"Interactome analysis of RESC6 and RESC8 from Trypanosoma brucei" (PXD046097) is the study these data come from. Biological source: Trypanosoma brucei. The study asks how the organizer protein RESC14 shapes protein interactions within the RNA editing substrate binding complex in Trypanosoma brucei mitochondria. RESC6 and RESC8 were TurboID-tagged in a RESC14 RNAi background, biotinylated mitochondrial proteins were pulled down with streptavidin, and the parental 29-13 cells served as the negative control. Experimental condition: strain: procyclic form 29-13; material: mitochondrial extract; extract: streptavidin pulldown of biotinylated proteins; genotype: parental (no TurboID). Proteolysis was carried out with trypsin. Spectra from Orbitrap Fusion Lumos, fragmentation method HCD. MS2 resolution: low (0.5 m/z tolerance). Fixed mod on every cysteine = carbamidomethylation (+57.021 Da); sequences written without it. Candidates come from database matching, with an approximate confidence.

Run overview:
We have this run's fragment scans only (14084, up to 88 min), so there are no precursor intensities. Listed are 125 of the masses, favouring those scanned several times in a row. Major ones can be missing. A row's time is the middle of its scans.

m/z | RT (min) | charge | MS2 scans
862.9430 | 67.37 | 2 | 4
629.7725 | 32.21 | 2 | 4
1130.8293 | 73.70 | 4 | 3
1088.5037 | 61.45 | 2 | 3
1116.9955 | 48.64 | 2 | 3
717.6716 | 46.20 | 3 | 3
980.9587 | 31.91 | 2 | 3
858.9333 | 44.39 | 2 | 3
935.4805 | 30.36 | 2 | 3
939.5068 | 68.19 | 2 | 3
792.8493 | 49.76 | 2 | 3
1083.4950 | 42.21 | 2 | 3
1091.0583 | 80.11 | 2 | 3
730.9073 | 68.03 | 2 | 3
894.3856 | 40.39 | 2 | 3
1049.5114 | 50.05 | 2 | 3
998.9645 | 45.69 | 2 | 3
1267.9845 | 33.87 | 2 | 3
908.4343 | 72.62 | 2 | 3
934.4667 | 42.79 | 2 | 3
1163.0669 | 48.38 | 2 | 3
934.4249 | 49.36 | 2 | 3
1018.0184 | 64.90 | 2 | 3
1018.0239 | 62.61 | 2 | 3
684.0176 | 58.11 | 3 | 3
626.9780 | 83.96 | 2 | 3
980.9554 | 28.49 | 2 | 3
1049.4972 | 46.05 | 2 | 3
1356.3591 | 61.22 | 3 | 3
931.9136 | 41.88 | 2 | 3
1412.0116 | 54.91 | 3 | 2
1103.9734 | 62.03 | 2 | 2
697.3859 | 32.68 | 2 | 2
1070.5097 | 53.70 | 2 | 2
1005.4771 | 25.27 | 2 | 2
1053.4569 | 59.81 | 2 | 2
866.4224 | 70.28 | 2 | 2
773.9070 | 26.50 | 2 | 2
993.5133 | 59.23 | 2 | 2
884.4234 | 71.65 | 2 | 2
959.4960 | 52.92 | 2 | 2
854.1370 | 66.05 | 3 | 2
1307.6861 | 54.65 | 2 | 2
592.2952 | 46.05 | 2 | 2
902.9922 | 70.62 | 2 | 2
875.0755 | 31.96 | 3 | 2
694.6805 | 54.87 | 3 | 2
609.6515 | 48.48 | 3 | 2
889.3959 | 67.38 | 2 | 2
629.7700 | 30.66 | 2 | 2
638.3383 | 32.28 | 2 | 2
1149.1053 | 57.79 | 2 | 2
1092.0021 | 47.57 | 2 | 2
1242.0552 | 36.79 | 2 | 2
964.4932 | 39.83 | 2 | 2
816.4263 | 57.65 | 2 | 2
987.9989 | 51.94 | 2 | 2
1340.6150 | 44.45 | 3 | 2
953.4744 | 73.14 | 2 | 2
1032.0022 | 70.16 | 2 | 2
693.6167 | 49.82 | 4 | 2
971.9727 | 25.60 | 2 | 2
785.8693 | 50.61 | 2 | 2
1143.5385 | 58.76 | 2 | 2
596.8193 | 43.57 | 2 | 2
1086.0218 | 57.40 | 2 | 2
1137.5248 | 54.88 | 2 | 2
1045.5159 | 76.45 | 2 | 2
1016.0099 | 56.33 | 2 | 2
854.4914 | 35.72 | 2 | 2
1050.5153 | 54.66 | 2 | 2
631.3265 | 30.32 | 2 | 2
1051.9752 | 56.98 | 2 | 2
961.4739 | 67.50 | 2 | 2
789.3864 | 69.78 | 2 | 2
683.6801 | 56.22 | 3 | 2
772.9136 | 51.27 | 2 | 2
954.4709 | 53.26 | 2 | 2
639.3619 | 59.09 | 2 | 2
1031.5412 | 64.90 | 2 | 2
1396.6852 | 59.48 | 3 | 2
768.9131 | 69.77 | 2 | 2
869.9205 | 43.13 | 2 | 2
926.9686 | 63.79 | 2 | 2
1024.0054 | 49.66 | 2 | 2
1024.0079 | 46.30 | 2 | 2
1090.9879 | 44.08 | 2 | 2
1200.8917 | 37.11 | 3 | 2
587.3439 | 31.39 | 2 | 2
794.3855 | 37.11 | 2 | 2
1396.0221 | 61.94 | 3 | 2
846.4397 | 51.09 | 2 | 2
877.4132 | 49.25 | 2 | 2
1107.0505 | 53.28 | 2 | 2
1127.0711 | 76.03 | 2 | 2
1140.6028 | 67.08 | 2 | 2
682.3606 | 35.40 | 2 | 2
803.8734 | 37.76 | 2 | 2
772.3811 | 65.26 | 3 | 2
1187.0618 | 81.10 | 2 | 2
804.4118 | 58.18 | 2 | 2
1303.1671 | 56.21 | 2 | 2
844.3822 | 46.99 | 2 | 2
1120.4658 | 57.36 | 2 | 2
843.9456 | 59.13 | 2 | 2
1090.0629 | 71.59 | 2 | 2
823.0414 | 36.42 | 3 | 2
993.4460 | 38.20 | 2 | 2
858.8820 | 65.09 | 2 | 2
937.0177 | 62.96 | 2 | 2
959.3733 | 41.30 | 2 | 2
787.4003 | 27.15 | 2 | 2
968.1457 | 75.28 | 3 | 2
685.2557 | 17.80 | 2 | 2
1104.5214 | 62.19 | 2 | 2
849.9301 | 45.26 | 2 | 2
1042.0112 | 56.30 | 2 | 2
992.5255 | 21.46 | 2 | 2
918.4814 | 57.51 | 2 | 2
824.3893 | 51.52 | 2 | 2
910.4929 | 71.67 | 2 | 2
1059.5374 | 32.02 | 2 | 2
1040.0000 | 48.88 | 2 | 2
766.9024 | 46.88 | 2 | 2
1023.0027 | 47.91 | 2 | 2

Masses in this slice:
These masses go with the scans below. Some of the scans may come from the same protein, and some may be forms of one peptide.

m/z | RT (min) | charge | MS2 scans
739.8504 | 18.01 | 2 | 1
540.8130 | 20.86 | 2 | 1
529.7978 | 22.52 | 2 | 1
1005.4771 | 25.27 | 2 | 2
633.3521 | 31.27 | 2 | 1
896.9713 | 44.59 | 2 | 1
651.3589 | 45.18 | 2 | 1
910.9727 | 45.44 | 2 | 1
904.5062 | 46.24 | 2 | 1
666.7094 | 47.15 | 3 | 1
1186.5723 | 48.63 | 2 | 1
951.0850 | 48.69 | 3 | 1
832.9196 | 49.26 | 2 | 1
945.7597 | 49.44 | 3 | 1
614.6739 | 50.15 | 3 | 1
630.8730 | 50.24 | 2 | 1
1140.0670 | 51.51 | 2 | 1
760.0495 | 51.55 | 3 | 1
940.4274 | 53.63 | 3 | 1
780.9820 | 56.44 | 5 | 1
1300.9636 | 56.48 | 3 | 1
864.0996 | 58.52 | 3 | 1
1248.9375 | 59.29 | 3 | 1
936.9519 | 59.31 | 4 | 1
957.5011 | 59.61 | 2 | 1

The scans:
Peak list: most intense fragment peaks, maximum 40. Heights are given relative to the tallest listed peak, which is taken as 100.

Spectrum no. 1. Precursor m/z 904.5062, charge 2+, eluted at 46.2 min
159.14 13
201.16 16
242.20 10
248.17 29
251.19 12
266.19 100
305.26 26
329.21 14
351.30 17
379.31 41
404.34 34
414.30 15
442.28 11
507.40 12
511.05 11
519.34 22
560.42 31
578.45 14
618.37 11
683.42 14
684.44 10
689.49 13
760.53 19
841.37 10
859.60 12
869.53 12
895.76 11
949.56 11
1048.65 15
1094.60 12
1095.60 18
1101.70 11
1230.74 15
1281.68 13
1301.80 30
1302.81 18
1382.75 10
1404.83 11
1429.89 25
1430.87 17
Possible peptides:
  GAHLKAEELVAAVDVGTK, probability 0.99
Annotated peaks:
* 248.17 = b(3)-H2O or y(2)
* 266.19 = b(3)
* 305.26 = y(3)
* 351.30 = a(4)
* 379.31 = b(4)
* 404.34 = y(4)
* 507.40 = b(5)
* 519.34 = y(5)
* 560.42 = b(6)-H2O or b(11)^2
* 578.45 = b(6)
* 618.37 = y(6)
* 689.49 = y(7) or b(7)-H2O
* 760.53 = y(8)
* 859.60 = y(9)
* 895.76 = prec-H2O^2
* 949.56 = b(9)
* 1048.65 = b(10)
* 1101.70 = y(11)
* 1230.74 = y(12)
* 1301.80 = y(13)
* 1302.81 = y(13) 13C
* 1404.83 = b(14)
* 1429.89 = y(14)
* 1430.87 = y(14) 13C

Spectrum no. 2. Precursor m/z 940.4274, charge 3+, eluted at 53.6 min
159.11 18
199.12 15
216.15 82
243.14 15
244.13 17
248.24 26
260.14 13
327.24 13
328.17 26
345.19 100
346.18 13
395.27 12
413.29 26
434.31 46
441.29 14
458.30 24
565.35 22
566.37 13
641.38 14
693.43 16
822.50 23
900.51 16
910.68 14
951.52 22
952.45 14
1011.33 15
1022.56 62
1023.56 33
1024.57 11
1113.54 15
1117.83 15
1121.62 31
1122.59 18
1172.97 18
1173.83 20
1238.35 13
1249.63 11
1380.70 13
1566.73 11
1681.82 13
Possible peptides:
  TNEIQNVAMHDGEMQVAEEQMWTK, probability 0.99
Annotated peaks:
* 159.11 = immonium W
* 199.12 = b(2)-NH3
* 216.15 = b(2)
* 248.24 = y(2)
* 327.24 = b(3)-H2O
* 328.17 = b(3)-NH3
* 345.19 = b(3)
* 434.31 = y(3)
* 441.29 = b(4)-NH3
* 458.30 = b(4)
* 565.35 = y(4)
* 693.43 = y(5)
* 822.50 = y(6)
* 951.52 = y(7)
* 952.45 = y(7) 13C
* 1011.33 = y(17)^2
* 1022.56 = y(8)
* 1023.56 = y(8) 13C
* 1117.83 = y(19)^2
* 1121.62 = y(9)
* 1122.59 = y(9) 13C
* 1238.35 = y(21)^2
* 1249.63 = y(10)
* 1380.70 = y(11)
* 1566.73 = y(13)
* 1681.82 = y(14)

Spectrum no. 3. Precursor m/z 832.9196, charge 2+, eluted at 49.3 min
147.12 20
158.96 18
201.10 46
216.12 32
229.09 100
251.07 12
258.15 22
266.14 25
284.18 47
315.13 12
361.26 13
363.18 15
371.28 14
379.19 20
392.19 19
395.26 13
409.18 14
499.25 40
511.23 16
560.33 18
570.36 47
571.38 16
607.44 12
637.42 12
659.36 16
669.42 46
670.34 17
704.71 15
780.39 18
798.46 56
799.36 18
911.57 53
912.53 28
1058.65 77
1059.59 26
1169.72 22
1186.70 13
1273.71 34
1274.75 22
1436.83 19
Possible peptides:
  VEYSQFLEVASQHK, probability 0.99
Annotated peaks:
* 147.12 = y(1)
* 201.10 = a(2)
* 229.09 = b(2)
* 266.14 = y(2)-H2O
* 284.18 = y(2)
* 392.19 = b(3)
* 395.26 = y(3)-NH3
* 499.25 = y(4)
* 570.36 = y(5)
* 571.38 = y(5) 13C
* 607.44 = b(5)
* 637.42 = y(11)^2
* 669.42 = y(6)
* 670.34 = y(6) 13C
* 780.39 = y(7)-H2O
* 798.46 = y(7)
* 799.36 = y(7) 13C
* 911.57 = y(8)
* 912.53 = y(8) 13C
* 1058.65 = y(9)
* 1059.59 = y(9) 13C
* 1169.72 = y(10)-NH3
* 1186.70 = y(10)
* 1273.71 = y(11)
* 1274.75 = y(11) 13C
* 1436.83 = y(12)

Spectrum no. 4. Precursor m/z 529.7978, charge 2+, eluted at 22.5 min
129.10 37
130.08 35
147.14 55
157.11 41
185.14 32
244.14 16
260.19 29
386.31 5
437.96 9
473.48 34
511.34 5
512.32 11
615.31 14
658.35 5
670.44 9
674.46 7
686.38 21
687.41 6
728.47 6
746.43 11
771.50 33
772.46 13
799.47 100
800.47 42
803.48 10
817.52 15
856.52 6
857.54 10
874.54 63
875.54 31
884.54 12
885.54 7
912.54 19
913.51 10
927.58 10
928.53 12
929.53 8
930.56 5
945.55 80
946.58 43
Possible peptides:
  IAAEREELK, probability 0.50
  IAAEREEIK, probability 0.50
Mass alone cannot separate the I and L versions.
Annotated peaks (top candidate):
* 129.10 = y(1)-H2O
* 147.14 = y(1)
* 157.11 = a(2)
* 185.14 = b(2)
* 260.19 = y(2)
* 437.96 = y(7)^2
* 473.48 = y(8)^2
* 670.44 = b(6)
* 674.46 = y(5)
* 799.47 = b(7)
* 800.47 = b(7) 13C
* 803.48 = y(6)
* 856.52 = y(7)-H2O
* 857.54 = y(7)-NH3
* 874.54 = y(7)
* 875.54 = y(7) 13C
* 884.54 = a(8)
* 912.54 = b(8)
* 913.51 = b(8) 13C
* 927.58 = y(8)-H2O
* 928.53 = y(8)-NH3
* 929.53 = y(8)-NH3 13C
* 945.55 = y(8)
* 946.58 = y(8) 13C

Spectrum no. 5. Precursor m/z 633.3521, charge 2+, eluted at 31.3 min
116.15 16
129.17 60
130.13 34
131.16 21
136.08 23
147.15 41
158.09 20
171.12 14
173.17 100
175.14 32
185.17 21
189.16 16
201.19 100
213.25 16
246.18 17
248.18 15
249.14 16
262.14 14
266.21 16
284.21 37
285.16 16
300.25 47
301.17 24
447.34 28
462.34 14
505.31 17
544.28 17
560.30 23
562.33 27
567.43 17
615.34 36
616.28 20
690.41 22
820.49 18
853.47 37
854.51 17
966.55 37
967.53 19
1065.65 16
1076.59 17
Possible peptides:
  SLVLYKDYHK, probability 0.99
Annotated peaks:
* 129.17 = y(1)-H2O
* 136.08 = immonium Y
* 147.15 = y(1)
* 173.17 = a(2)
* 201.19 = b(2)
* 266.21 = y(2)-H2O
* 284.21 = y(2)
* 300.25 = b(3)
* 447.34 = y(3)
* 544.28 = y(4)-H2O
* 560.30 = b(9)^2
* 562.33 = y(4)
* 690.41 = y(5)
* 853.47 = y(6)
* 854.51 = y(6) 13C
* 966.55 = y(7)
* 967.53 = y(7) 13C
* 1065.65 = y(8)

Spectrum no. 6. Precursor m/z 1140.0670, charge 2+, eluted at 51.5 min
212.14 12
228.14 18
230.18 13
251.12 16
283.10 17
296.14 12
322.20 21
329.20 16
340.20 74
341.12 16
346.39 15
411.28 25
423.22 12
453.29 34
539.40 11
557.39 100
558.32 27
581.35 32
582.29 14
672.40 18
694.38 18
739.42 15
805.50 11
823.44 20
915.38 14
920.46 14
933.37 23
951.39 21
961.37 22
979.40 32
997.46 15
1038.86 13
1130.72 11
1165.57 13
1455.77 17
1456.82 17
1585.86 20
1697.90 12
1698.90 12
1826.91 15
Possible peptides:
  TTHIQLEFCVETFDPNAKK with an M+1 precursor, probability 0.99
Annotated peaks:
* 322.20 = b(3)-H2O
* 329.20 = y(3)-NH3
* 340.20 = b(3)
* 346.39 = y(3)
* 453.29 = b(4)
* 539.40 = y(5)-H2O
* 557.39 = y(5)
* 558.32 = y(5) 13C
* 581.35 = b(5)
* 582.29 = b(5) 13C
* 672.40 = y(6)
* 694.38 = b(6)
* 805.50 = b(7)-H2O
* 823.44 = b(7)
* 920.46 = y(8)
* 1038.86 = y(17)^2
* 1130.72 = prec-H2O^2
* 1455.77 = y(12)
* 1456.82 = y(12) 13C
* 1697.90 = y(14)
* 1698.90 = y(14) 13C

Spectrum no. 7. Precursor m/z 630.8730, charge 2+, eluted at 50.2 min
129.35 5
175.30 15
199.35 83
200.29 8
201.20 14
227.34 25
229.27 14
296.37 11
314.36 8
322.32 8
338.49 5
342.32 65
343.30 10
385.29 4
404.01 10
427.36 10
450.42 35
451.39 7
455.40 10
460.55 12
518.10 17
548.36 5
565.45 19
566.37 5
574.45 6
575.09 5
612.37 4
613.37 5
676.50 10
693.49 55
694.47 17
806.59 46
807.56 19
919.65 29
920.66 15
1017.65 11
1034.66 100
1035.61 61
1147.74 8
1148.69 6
Possible peptides:
  LIDLIQDKFR, probability 0.99
Annotated peaks:
* 175.30 = y(1)
* 199.35 = a(2)
* 227.34 = b(2)
* 314.36 = a(3)
* 322.32 = y(2)
* 338.49 = y(5)-H2O^2
* 342.32 = b(3)
* 404.01 = y(6)^2
* 427.36 = a(4)
* 450.42 = y(3)
* 455.40 = b(4)
* 460.55 = y(7)^2
* 518.10 = y(8)^2
* 548.36 = y(4)-NH3
* 565.45 = y(4)
* 566.37 = y(4) 13C
* 574.45 = y(9)^2
* 676.50 = y(5)-NH3
* 693.49 = y(5)
* 694.47 = y(5) 13C
* 806.59 = y(6)
* 807.56 = y(6) 13C
* 919.65 = y(7)
* 920.66 = y(7) 13C
* 1017.65 = y(8)-NH3
* 1034.66 = y(8)
* 1035.61 = y(8) 13C
* 1147.74 = y(9)
* 1148.69 = y(9) 13C

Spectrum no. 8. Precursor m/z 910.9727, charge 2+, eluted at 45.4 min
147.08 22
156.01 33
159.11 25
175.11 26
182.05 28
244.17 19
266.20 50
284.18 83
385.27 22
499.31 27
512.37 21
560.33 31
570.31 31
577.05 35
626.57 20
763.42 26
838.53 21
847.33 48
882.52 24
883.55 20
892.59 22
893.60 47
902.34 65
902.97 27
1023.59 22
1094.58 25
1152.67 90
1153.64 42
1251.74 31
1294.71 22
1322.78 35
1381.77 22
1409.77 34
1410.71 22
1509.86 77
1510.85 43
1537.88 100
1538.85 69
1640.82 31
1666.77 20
Relative to scan 3, the neutral mass is about 156.11 Da heavier. Recurring here: that scan's y(1), y(2), y(4) and y(5). Shifted by that mass: that scan's b(2) to 385.27 (b(3) here), b(5) to 763.42 (b(6) here).
Possible peptides:
  RVEYSQFLEVASQHK, probability 0.99
Annotated peaks:
* 147.08 = y(1)
* 266.20 = y(2)-H2O
* 284.18 = y(2)
* 385.27 = b(3)
* 499.31 = y(4)
* 512.37 = b(8)^2
* 570.31 = y(5)
* 577.05 = b(9)^2
* 626.57 = b(10)^2
* 763.42 = b(6)
* 882.52 = a(7)
* 892.59 = b(7)-H2O
* 902.34 = prec-H2O^2
* 1023.59 = b(8)
* 1152.67 = b(9)
* 1153.64 = b(9) 13C
* 1251.74 = b(10)
* 1294.71 = a(11)
* 1322.78 = b(11)
* 1381.77 = a(12)
* 1409.77 = b(12)
* 1410.71 = b(12) 13C
* 1537.88 = b(13)
* 1538.85 = b(13) 13C

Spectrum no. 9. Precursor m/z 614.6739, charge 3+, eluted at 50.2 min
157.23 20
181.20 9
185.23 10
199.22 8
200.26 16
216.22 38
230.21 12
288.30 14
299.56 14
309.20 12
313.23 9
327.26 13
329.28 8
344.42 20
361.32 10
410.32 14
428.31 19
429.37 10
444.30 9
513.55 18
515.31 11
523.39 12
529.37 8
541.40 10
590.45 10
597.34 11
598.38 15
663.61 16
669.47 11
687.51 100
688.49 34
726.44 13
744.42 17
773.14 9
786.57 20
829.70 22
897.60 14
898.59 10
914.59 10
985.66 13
Possible peptides:
  SQLDATQLAQVPTQTLK, probability 0.99
Annotated peaks:
* 181.20 = y(3)^2
* 199.22 = b(2)-NH3
* 216.22 = b(2)
* 329.28 = b(3)
* 361.32 = y(3)
* 444.30 = b(4)
* 515.31 = b(5)
* 590.45 = y(5)
* 598.38 = b(6)-H2O
* 669.47 = y(6)-H2O
* 687.51 = y(6)
* 688.49 = y(6) 13C
* 726.44 = b(7)-H2O
* 744.42 = b(7)
* 786.57 = y(7)
* 897.60 = y(8)-NH3
* 898.59 = y(8)-NH3 13C
* 914.59 = y(8)
* 985.66 = y(9)

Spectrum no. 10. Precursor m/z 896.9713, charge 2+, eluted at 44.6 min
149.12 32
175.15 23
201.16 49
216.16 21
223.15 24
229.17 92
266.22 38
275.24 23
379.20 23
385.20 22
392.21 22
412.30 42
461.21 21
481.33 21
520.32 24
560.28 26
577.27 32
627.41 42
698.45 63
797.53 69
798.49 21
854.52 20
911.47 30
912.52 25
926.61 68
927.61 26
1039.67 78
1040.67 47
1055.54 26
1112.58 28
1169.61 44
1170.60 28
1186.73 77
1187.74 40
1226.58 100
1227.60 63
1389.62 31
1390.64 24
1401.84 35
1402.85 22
Relative to scan 3, this peptide measures about 128.10 Da heavier. Shared peaks include that scan's b(2) and b(3). Moved by the same mass: scan 3's y(1) to 275.24 (y(2) here), y(2) to 412.30 (y(3) here), y(4) to 627.41 (y(5) here), y(5) to 698.45 (y(6) here), y(6) to 797.53 (y(7) here).
Possible peptides:
  VEYSQFLEVASQHKK, probability 0.99
Annotated peaks:
* 201.16 = a(2)
* 229.17 = b(2)
* 275.24 = y(2)
* 392.21 = b(3)
* 412.30 = y(3)
* 461.21 = b(4)-H2O
* 520.32 = y(9)^2
* 627.41 = y(5)
* 698.45 = y(6)
* 797.53 = y(7)
* 798.49 = y(7) 13C
* 926.61 = y(8)
* 927.61 = y(8) 13C
* 1039.67 = y(9)
* 1040.67 = y(9) 13C
* 1186.73 = y(10)
* 1187.74 = y(10) 13C
* 1401.84 = y(12)
* 1402.85 = y(12) 13C

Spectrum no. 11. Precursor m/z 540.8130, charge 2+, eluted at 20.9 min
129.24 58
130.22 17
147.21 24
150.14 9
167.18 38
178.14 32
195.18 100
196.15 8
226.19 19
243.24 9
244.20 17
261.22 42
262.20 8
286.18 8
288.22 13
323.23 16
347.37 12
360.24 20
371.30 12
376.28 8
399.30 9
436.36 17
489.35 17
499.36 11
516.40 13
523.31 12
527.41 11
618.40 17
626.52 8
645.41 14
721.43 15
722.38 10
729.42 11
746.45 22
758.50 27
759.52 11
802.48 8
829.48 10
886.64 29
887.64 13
Possible peptides:
  GHKIEGVVNK, probability 0.99
Annotated peaks:
* 129.24 = y(1)-H2O
* 147.21 = y(1)
* 167.18 = a(2)
* 195.18 = b(2)
* 243.24 = y(2)-H2O
* 244.20 = y(2)-NH3
* 261.22 = y(2)
* 323.23 = b(3)
* 360.24 = y(3)
* 436.36 = b(4)
* 499.36 = y(5)-NH3
* 516.40 = y(5)
* 645.41 = y(6)
* 721.43 = b(7)
* 758.50 = y(7)
* 759.52 = y(7) 13C
* 802.48 = b(8)-H2O
* 886.64 = y(8)
* 887.64 = y(8) 13C

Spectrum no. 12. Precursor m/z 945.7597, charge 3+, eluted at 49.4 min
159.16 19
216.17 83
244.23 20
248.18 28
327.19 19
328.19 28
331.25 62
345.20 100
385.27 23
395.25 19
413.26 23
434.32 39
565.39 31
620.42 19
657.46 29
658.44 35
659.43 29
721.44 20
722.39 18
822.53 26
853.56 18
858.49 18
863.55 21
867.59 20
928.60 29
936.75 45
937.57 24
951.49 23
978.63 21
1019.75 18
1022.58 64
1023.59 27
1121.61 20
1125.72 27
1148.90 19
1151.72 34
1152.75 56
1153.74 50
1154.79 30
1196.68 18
Compared with scan 2, this peptide measures about 16.00 Da heavier. Recurring here: that scan's b(3), y(2), y(3), y(4), y(6), y(7), y(8) and y(9). Shifted by that mass, divided by the ion's charge: scan 2's y(19)^2 to 1125.72.
Possible peptides:
  TNEIQNVAMHDGEM(ox)QVAEEQMWTK, probability 0.60
  TNEIQNVAM(ox)HDGEMQVAEEQMWTK, probability 0.30
Positional isomers that this scan does not fully resolve.
Annotated peaks (top candidate):
* 159.16 = immonium W
* 216.17 = b(2)
* 248.18 = y(2)
* 327.19 = b(3)-H2O
* 328.19 = b(3)-NH3
* 345.20 = b(3)
* 434.32 = y(3)
* 565.39 = y(4)
* 822.53 = y(6)
* 853.56 = b(8)-NH3
* 951.49 = y(7)
* 1022.58 = y(8)
* 1023.59 = y(8) 13C
* 1121.61 = y(9)
* 1125.72 = y(19)^2

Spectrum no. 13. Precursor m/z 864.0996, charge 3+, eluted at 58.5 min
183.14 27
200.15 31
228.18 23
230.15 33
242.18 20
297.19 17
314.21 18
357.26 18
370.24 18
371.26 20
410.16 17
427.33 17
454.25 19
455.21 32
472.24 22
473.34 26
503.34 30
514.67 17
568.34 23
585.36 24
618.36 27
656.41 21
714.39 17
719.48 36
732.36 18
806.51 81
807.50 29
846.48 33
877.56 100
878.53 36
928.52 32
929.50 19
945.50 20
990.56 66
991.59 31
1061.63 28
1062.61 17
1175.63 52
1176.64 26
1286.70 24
Possible peptides:
  QVEDIM(ox)NVTQIQNALASTDDQIK, probability 0.99
Annotated peaks:
* 200.15 = a(2)
* 228.18 = b(2)
* 242.18 = y(2)-H2O
* 357.26 = b(3)
* 370.24 = y(3)-H2O
* 371.26 = y(3)-NH3
* 454.25 = b(4)-H2O
* 455.21 = b(4)-NH3
* 472.24 = b(4)
* 473.34 = b(8)^2
* 503.34 = y(4)
* 568.34 = b(5)-NH3
* 585.36 = b(5)
* 618.36 = y(5)
* 714.39 = b(6)-H2O
* 719.48 = y(6)
* 732.36 = b(6)
* 806.51 = y(7)
* 807.50 = y(7) 13C
* 846.48 = b(7)
* 877.56 = y(8)
* 878.53 = y(8) 13C
* 928.52 = b(8)-NH3
* 929.50 = b(8)-NH3 13C
* 945.50 = b(8)
* 990.56 = y(9)
* 991.59 = y(9) 13C
* 1061.63 = y(10)
* 1062.61 = y(10) 13C
* 1175.63 = y(11)
* 1176.64 = y(11) 13C
* 1286.70 = y(12)-NH3

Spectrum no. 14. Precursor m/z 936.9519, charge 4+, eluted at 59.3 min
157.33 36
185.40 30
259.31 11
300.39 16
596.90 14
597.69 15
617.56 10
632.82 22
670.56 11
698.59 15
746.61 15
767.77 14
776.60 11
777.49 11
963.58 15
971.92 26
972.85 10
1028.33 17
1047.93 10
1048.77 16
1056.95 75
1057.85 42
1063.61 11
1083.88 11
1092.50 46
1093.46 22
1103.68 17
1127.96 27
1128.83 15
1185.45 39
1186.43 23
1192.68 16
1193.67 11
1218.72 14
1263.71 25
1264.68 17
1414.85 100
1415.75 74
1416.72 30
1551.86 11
Possible peptides:
  ALEEFKESEEALDAAGIEFNHPVDENNEEVLTR, probability 0.99
Annotated peaks:
* 157.33 = a(2) or y(1)-H2O
* 185.40 = b(2)
* 259.31 = y(2)-NH3
* 596.90 = b(10)^2
* 617.56 = y(5)
* 746.61 = y(6) or b(13)^2
* 776.60 = y(13)^2
* 971.92 = y(16)^2
* 1028.33 = y(17)^2
* 1056.95 = y(18)^2
* 1063.61 = b(9)
* 1092.50 = y(19)^2
* 1103.68 = y(9)
* 1127.96 = y(20)^2
* 1185.45 = y(21)^2
* 1192.68 = b(10)
* 1193.67 = b(10) 13C
* 1218.72 = y(10)
* 1263.71 = b(11)
* 1264.68 = b(11) 13C
* 1414.85 = y(12)
* 1415.75 = y(12) 13C
* 1551.86 = y(13)

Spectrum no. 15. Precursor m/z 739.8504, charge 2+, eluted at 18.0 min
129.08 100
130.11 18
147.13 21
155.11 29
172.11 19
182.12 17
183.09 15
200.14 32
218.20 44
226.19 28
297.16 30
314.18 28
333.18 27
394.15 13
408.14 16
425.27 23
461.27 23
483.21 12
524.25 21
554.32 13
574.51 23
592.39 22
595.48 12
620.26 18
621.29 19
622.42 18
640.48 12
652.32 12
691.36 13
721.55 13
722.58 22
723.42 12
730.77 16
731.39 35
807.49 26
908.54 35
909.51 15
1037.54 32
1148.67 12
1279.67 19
Possible peptides:
  QANQETSQMKDAK, probability 0.99
Annotated peaks:
* 129.08 = y(1)-H2O
* 147.13 = y(1)
* 172.11 = a(2)
* 182.12 = b(2)-H2O
* 200.14 = b(2)
* 218.20 = y(2)
* 297.16 = b(3)-NH3
* 314.18 = b(3)
* 333.18 = y(3)
* 425.27 = b(4)-NH3
* 461.27 = y(4)
* 554.32 = b(5)-NH3
* 592.39 = y(5)
* 640.48 = y(11)^2
* 730.77 = prec-H2O^2
* 807.49 = y(7)
* 908.54 = y(8)
* 909.51 = y(8) 13C
* 1037.54 = y(9)
* 1148.67 = y(10)-NH3
* 1279.67 = y(11)

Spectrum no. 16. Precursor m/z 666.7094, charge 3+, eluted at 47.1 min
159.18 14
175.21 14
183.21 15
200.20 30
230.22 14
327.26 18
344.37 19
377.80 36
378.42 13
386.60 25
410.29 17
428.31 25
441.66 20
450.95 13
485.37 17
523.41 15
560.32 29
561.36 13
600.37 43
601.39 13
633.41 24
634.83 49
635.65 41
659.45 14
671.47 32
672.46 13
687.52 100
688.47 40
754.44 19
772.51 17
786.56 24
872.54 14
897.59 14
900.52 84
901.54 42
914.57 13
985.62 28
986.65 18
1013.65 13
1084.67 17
Relative to scan 9, this peptide measures about 156.11 Da heavier. Shared peaks include that scan's y(6), y(7), y(8) and y(9). Moved by the same mass: that scan's b(3) to 485.37 (b(4) here), b(4) to 600.37 (b(5) here), b(5) to 671.47 (b(6) here), b(7) to 900.52 (b(8) here).
Possible peptides:
  RSQLDATQLAQVPTQTLK, probability 0.99
Annotated peaks:
* 450.95 = b(8)^2
* 485.37 = b(4)
* 600.37 = b(5)
* 601.39 = b(5) 13C
* 671.47 = b(6)
* 672.46 = b(6) 13C
* 687.52 = y(6)
* 688.47 = y(6) 13C
* 754.44 = b(7)-H2O
* 772.51 = b(7)
* 786.56 = y(7)
* 872.54 = a(8)
* 897.59 = y(8)-NH3
* 900.52 = b(8)
* 901.54 = b(8) 13C
* 914.57 = y(8)
* 985.62 = y(9)
* 986.65 = y(9) 13C
* 1013.65 = b(9)
* 1084.67 = b(10)

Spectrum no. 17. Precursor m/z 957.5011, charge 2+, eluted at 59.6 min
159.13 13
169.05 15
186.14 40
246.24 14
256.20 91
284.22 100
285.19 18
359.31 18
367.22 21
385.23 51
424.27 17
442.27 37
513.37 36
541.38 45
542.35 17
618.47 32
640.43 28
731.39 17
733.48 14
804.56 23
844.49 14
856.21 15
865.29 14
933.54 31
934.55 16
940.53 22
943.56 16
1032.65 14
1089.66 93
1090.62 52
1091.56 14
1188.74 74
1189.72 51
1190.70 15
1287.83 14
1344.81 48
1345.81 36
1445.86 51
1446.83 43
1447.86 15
Possible peptides:
  GQPWTGVVGVEADCVLVK, probability 0.99
Annotated peaks:
* 159.13 = immonium W
* 169.05 = b(2)-NH3
* 186.14 = b(2)
* 246.24 = y(2)
* 359.31 = y(3)
* 618.47 = y(5)
* 733.48 = y(6)
* 804.56 = y(7)
* 856.21 = y(16)-H2O^2
* 865.29 = y(16)^2
* 933.54 = y(8)
* 934.55 = y(8) 13C
* 1032.65 = y(9)
* 1089.66 = y(10)
* 1090.62 = y(10) 13C
* 1188.74 = y(11)
* 1189.72 = y(11) 13C
* 1287.83 = y(12)
* 1344.81 = y(13)
* 1345.81 = y(13) 13C
* 1445.86 = y(14)
* 1446.83 = y(14) 13C

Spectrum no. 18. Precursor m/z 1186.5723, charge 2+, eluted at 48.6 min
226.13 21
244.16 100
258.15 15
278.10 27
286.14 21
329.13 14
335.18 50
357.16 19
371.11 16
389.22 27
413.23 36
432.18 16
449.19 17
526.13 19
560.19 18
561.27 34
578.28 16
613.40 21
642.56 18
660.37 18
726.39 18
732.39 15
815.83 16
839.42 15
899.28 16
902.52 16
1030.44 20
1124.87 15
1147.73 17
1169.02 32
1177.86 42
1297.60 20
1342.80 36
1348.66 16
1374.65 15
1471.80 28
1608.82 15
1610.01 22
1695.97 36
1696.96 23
Possible peptides:
  NGNYEVSHEGNFQGLLSLHEK, probability 0.99
Annotated peaks:
* 258.15 = a(3)
* 286.14 = b(3)
* 413.23 = y(3)
* 432.18 = b(4)-NH3
* 449.19 = b(4)
* 560.19 = b(5)-H2O
* 561.27 = b(5)-NH3
* 578.28 = b(5)
* 613.40 = y(5)
* 660.37 = b(6)-NH3
* 726.39 = y(6)
* 839.42 = y(7) or y(15)-H2O^2
* 1030.44 = b(9)
* 1177.86 = prec-H2O^2
* 1342.80 = y(12)
* 1348.66 = b(12)
* 1471.80 = y(13)
* 1608.82 = y(14)
* 1695.97 = y(15)
* 1696.96 = y(15) 13C

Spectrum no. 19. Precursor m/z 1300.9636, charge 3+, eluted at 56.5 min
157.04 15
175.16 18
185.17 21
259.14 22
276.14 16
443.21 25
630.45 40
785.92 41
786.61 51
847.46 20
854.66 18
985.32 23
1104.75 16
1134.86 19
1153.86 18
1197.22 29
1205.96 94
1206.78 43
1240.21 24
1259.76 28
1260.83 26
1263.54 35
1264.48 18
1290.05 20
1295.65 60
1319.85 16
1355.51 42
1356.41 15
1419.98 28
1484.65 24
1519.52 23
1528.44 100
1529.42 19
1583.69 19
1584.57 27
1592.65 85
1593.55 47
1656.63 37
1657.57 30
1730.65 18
Relative to scan 14, this peptide measures about 156.09 Da heavier. Shared peaks include scan 14's b(2). Shifted by that mass, divided by the ion's charge: that scan's y(9) to 1259.76 (y(10) here), y(13)^2 to 854.66 (y(14)^2 here), y(18)^2 to 1134.86 (y(19)^2 here), y(20)^2 to 1205.96 (y(21)^2 here).
Possible peptides:
  ALEEFKESEEALDAAGIEFNHPVDENNEEVLTRR, probability 0.99
Annotated peaks:
* 157.04 = y(1)-H2O or a(2)
* 175.16 = y(1)
* 185.17 = b(2)
* 443.21 = b(4)
* 630.45 = y(10)^2
* 785.92 = y(13)^2
* 847.46 = b(7)
* 854.66 = y(14)^2
* 985.32 = y(16)^2
* 1104.75 = y(29)^3
* 1134.86 = y(19)^2
* 1153.86 = y(30)^3
* 1205.96 = y(21)^2
* 1259.76 = y(10)
* 1260.83 = y(10) 13C
* 1263.54 = b(11) or y(22)^2
* 1319.85 = y(23)^2
* 1355.51 = y(24)^2
* 1419.98 = y(25)^2
* 1484.65 = y(26)^2
* 1583.69 = y(28)-NH3^2 or y(28)-H2O^2
* 1592.65 = y(28)^2
* 1656.63 = y(29)^2

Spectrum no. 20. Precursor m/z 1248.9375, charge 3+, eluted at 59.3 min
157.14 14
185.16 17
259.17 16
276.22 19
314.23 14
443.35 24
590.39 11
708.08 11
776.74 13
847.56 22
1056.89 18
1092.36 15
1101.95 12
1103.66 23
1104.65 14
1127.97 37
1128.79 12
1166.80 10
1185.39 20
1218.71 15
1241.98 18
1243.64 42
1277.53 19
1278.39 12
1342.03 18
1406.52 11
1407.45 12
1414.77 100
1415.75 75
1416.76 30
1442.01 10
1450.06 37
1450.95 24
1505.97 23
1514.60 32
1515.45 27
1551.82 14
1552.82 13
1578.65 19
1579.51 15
Same neutral mass as scan 14, at another charge and at about the same time. The peaks in common include scan 14's y(10), y(12), y(13), y(13)^2, y(18)^2, y(19)^2, y(20)^2 and y(21)^2.
Possible peptides:
  ALEEFKESEEALDAAGIEFNHPVDENNEEVLTR, probability 0.99
Annotated peaks:
* 157.14 = y(1)-H2O or a(2)
* 185.16 = b(2)
* 259.17 = y(2)-NH3
* 276.22 = y(2)
* 314.23 = b(3)
* 443.35 = b(4)
* 590.39 = b(5)
* 708.08 = y(12)^2
* 776.74 = y(13)^2
* 847.56 = b(7)
* 1056.89 = y(18)^2
* 1092.36 = y(19)^2
* 1101.95 = y(29)^3
* 1103.66 = y(9)
* 1104.65 = y(9) 13C
* 1127.97 = y(20)^2
* 1185.39 = y(21)^2
* 1218.71 = y(10)
* 1241.98 = y(22)^2
* 1277.53 = y(23)^2
* 1342.03 = y(24)^2
* 1406.52 = y(25)^2
* 1414.77 = y(12)
* 1415.75 = y(12) 13C
* 1450.06 = y(26)^2
* 1514.60 = y(27)^2
* 1551.82 = y(13)
* 1552.82 = y(13) 13C
* 1578.65 = y(28)^2

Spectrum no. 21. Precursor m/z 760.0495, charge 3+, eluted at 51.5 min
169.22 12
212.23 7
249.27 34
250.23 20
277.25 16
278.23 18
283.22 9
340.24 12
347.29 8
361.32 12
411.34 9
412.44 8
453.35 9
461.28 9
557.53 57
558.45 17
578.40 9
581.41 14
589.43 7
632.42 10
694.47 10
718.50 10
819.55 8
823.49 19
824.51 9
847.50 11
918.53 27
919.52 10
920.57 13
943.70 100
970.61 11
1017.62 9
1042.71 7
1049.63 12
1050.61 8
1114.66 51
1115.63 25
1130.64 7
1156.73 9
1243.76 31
Possible peptides:
  TTHIQLEFCVETFDPNAKK, probability 0.99
Annotated peaks:
* 340.24 = b(3)
* 453.35 = b(4)
* 557.53 = y(5)
* 558.45 = y(5) 13C
* 581.41 = b(5)
* 694.47 = b(6)
* 819.55 = y(7)
* 823.49 = b(7)
* 824.51 = b(7) 13C
* 920.57 = y(8)
* 970.61 = b(8)
* 1049.63 = y(9)
* 1050.61 = y(9) 13C
* 1130.64 = b(9)

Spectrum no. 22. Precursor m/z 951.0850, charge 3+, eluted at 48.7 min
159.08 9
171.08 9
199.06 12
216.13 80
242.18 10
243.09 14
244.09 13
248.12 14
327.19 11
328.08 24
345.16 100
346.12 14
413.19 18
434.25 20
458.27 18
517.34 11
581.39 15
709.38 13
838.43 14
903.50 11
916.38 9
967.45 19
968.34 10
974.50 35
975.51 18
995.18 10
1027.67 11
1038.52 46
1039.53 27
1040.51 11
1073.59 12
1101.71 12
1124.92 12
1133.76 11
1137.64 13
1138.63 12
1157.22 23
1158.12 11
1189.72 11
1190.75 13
Relative to scan 2, the neutral mass is about 31.97 Da heavier. Recurring here: scan 2's b(2), b(3), b(4), y(2) and y(3). Moved by the same mass, divided by the ion's charge: scan 2's y(19)^2 to 1133.76.
Possible peptides:
  TNEIQNVAMHDGEM(ox)QVAEEQM(ox)WTK, probability 0.65
  TNEIQNVAM(ox)HDGEMQVAEEQM(ox)WTK, probability 0.30
Positional isomers that this scan does not fully resolve.
Annotated peaks (top candidate):
* 159.08 = immonium W
* 199.06 = b(2)-NH3
* 216.13 = b(2)
* 248.12 = y(2)
* 327.19 = b(3)-H2O
* 328.08 = b(3)-NH3
* 345.16 = b(3)
* 434.25 = y(3)
* 458.27 = b(4)
* 581.39 = y(4)
* 709.38 = y(5)
* 838.43 = y(6)
* 967.45 = y(7)
* 968.34 = y(7) 13C
* 1038.52 = y(8)
* 1039.53 = y(8) 13C
* 1133.76 = y(19)^2
* 1137.64 = y(9)

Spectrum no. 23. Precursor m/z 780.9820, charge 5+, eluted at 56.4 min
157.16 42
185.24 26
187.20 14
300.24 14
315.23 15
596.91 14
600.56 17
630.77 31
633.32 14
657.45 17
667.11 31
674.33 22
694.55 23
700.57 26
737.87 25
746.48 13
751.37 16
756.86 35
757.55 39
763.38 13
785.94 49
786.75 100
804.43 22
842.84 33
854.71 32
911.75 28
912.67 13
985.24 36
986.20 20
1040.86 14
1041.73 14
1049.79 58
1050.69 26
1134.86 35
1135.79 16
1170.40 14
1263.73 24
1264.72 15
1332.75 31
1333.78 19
Same neutral mass as scan 19, at another charge and at about the same time. Recurring here: that scan's b(2), y(10)^2, y(13)^2, y(14)^2, y(16)^2 and y(19)^2.
Possible peptides:
  ALEEFKESEEALDAAGIEFNHPVDENNEEVLTRR, probability 0.90
Annotated peaks:
* 157.16 = a(2) or y(1)-H2O
* 185.24 = b(2)
* 596.91 = b(10)^2
* 630.77 = y(10)^2
* 746.48 = b(13)^2
* 756.86 = y(19)^3
* 785.94 = y(13)^2
* 842.84 = y(22)^3
* 854.71 = y(14)^2
* 911.75 = y(15)^2
* 985.24 = y(16)^2
* 1040.86 = b(19)^2 or y(17)-H2O^2
* 1049.79 = y(17)^2
* 1134.86 = y(19)^2
* 1170.40 = y(20)^2

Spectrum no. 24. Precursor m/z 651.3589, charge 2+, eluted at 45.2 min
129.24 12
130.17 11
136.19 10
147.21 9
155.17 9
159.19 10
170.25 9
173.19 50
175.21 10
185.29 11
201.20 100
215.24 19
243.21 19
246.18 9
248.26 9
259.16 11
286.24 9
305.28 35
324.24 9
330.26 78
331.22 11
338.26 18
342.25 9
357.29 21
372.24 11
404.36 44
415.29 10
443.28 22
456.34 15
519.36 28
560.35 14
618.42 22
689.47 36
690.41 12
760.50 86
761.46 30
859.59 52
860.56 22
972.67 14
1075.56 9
Relative to scan 1, the neutral mass is about 506.29 Da lighter. The peaks in common include that scan's y(3), y(4), y(5), y(6), y(8) and y(9). Moved by the same mass: scan 1's b(9) to 443.28 (b(4) here).
Possible peptides:
  AEELVAAVDVGTK, probability 0.99
Annotated peaks:
* 129.24 = y(1)-H2O
* 147.21 = y(1)
* 173.19 = a(2)
* 201.20 = b(2)
* 248.26 = y(2)
* 305.28 = y(3)
* 330.26 = b(3)
* 404.36 = y(4)
* 415.29 = a(4)
* 443.28 = b(4)
* 519.36 = y(5)
* 618.42 = y(6)
* 689.47 = y(7)
* 690.41 = y(7) 13C
* 760.50 = y(8)
* 761.46 = y(8) 13C
* 859.59 = y(9)
* 860.56 = y(9) 13C
* 972.67 = y(10)

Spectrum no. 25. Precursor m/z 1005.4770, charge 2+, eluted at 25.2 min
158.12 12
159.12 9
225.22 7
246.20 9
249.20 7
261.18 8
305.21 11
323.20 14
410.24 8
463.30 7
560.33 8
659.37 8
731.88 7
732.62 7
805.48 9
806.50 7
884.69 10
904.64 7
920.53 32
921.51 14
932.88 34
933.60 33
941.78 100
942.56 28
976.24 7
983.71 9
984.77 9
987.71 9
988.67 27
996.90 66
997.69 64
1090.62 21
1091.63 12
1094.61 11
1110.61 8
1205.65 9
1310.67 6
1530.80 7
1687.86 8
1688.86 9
Possible peptides:
  YIRENEDRQEETWNK, probability 0.90
Annotated peaks:
* 249.20 = a(2)
* 261.18 = y(2)
* 731.88 = b(11)^2
* 805.48 = b(6)
* 806.50 = y(6)
* 920.53 = b(7)
* 921.51 = b(7) 13C
* 932.88 = b(14)^2
* 996.90 = prec-H2O^2
* 1090.62 = y(8)
* 1091.63 = y(8) 13C
* 1205.65 = y(9)

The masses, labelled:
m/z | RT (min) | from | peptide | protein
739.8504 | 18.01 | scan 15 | QANQETSQMKDAK | PFRC
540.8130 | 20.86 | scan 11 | GHKIEGVVNK | 25N14.5
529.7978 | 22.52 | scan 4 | IAAEREELK (I or L uncertain) | PFRC (or a close relative)
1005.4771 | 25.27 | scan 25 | YIRENEDRQEETWNK | PFRC
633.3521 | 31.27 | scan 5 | SLVLYKDYHK | 25N14.5
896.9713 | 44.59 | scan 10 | VEYSQFLEVASQHKK | PFRC
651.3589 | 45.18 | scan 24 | AEELVAAVDVGTK | PFRC
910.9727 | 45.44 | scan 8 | RVEYSQFLEVASQHK | PFRC
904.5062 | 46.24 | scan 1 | GAHLKAEELVAAVDVGTK | PFRC
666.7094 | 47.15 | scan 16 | RSQLDATQLAQVPTQTLK | PFRC
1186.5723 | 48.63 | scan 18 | NGNYEVSHEGNFQGLLSLHEK | 25N14.5
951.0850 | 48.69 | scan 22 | TNEIQNVAMHDGEM(ox)QVAEEQM(ox)WTK (site uncertain) | PFRC
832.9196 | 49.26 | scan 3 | VEYSQFLEVASQHK | PFRC
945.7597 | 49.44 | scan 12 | TNEIQNVAMHDGEM(ox)QVAEEQMWTK (site uncertain) | PFRC
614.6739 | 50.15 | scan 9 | SQLDATQLAQVPTQTLK | PFRC
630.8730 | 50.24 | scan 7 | LIDLIQDKFR | PFRC
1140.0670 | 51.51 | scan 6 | TTHIQLEFCVETFDPNAKK with an M+1 precursor | PFRC
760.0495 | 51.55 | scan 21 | TTHIQLEFCVETFDPNAKK | PFRC
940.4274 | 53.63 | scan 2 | TNEIQNVAMHDGEMQVAEEQMWTK | PFRC
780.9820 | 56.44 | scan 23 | ALEEFKESEEALDAAGIEFNHPVDENNEEVLTRR | a variant or close relative of PFRC
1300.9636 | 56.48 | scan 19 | ALEEFKESEEALDAAGIEFNHPVDENNEEVLTRR | a variant or close relative of PFRC
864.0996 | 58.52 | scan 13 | QVEDIM(ox)NVTQIQNALASTDDQIK | PFRC
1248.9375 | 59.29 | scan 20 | ALEEFKESEEALDAAGIEFNHPVDENNEEVLTR | a variant or close relative of PFRC
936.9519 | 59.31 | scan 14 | ALEEFKESEEALDAAGIEFNHPVDENNEEVLTR | a variant or close relative of PFRC
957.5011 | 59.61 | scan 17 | GQPWTGVVGVEADCVLVK | 25N14.5

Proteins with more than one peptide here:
- Scans 1, 2, 3, 4, 6, 7, 8, 9, 10, 12, 13, 14, 15, 16, 19, 20, 21, 22, 23, 24 and 25: 16 peptides of 73 kDa paraflagellar rod protein (PFRC, Q26789) or of its close relatives.
- Scans 5, 11, 17 and 18: 4 peptides of Voltage-dependent anion-selective channel (25N14.5, Q586M2). These scans cover residues 7-16, 93-123 and 208-225 of its 270 residues.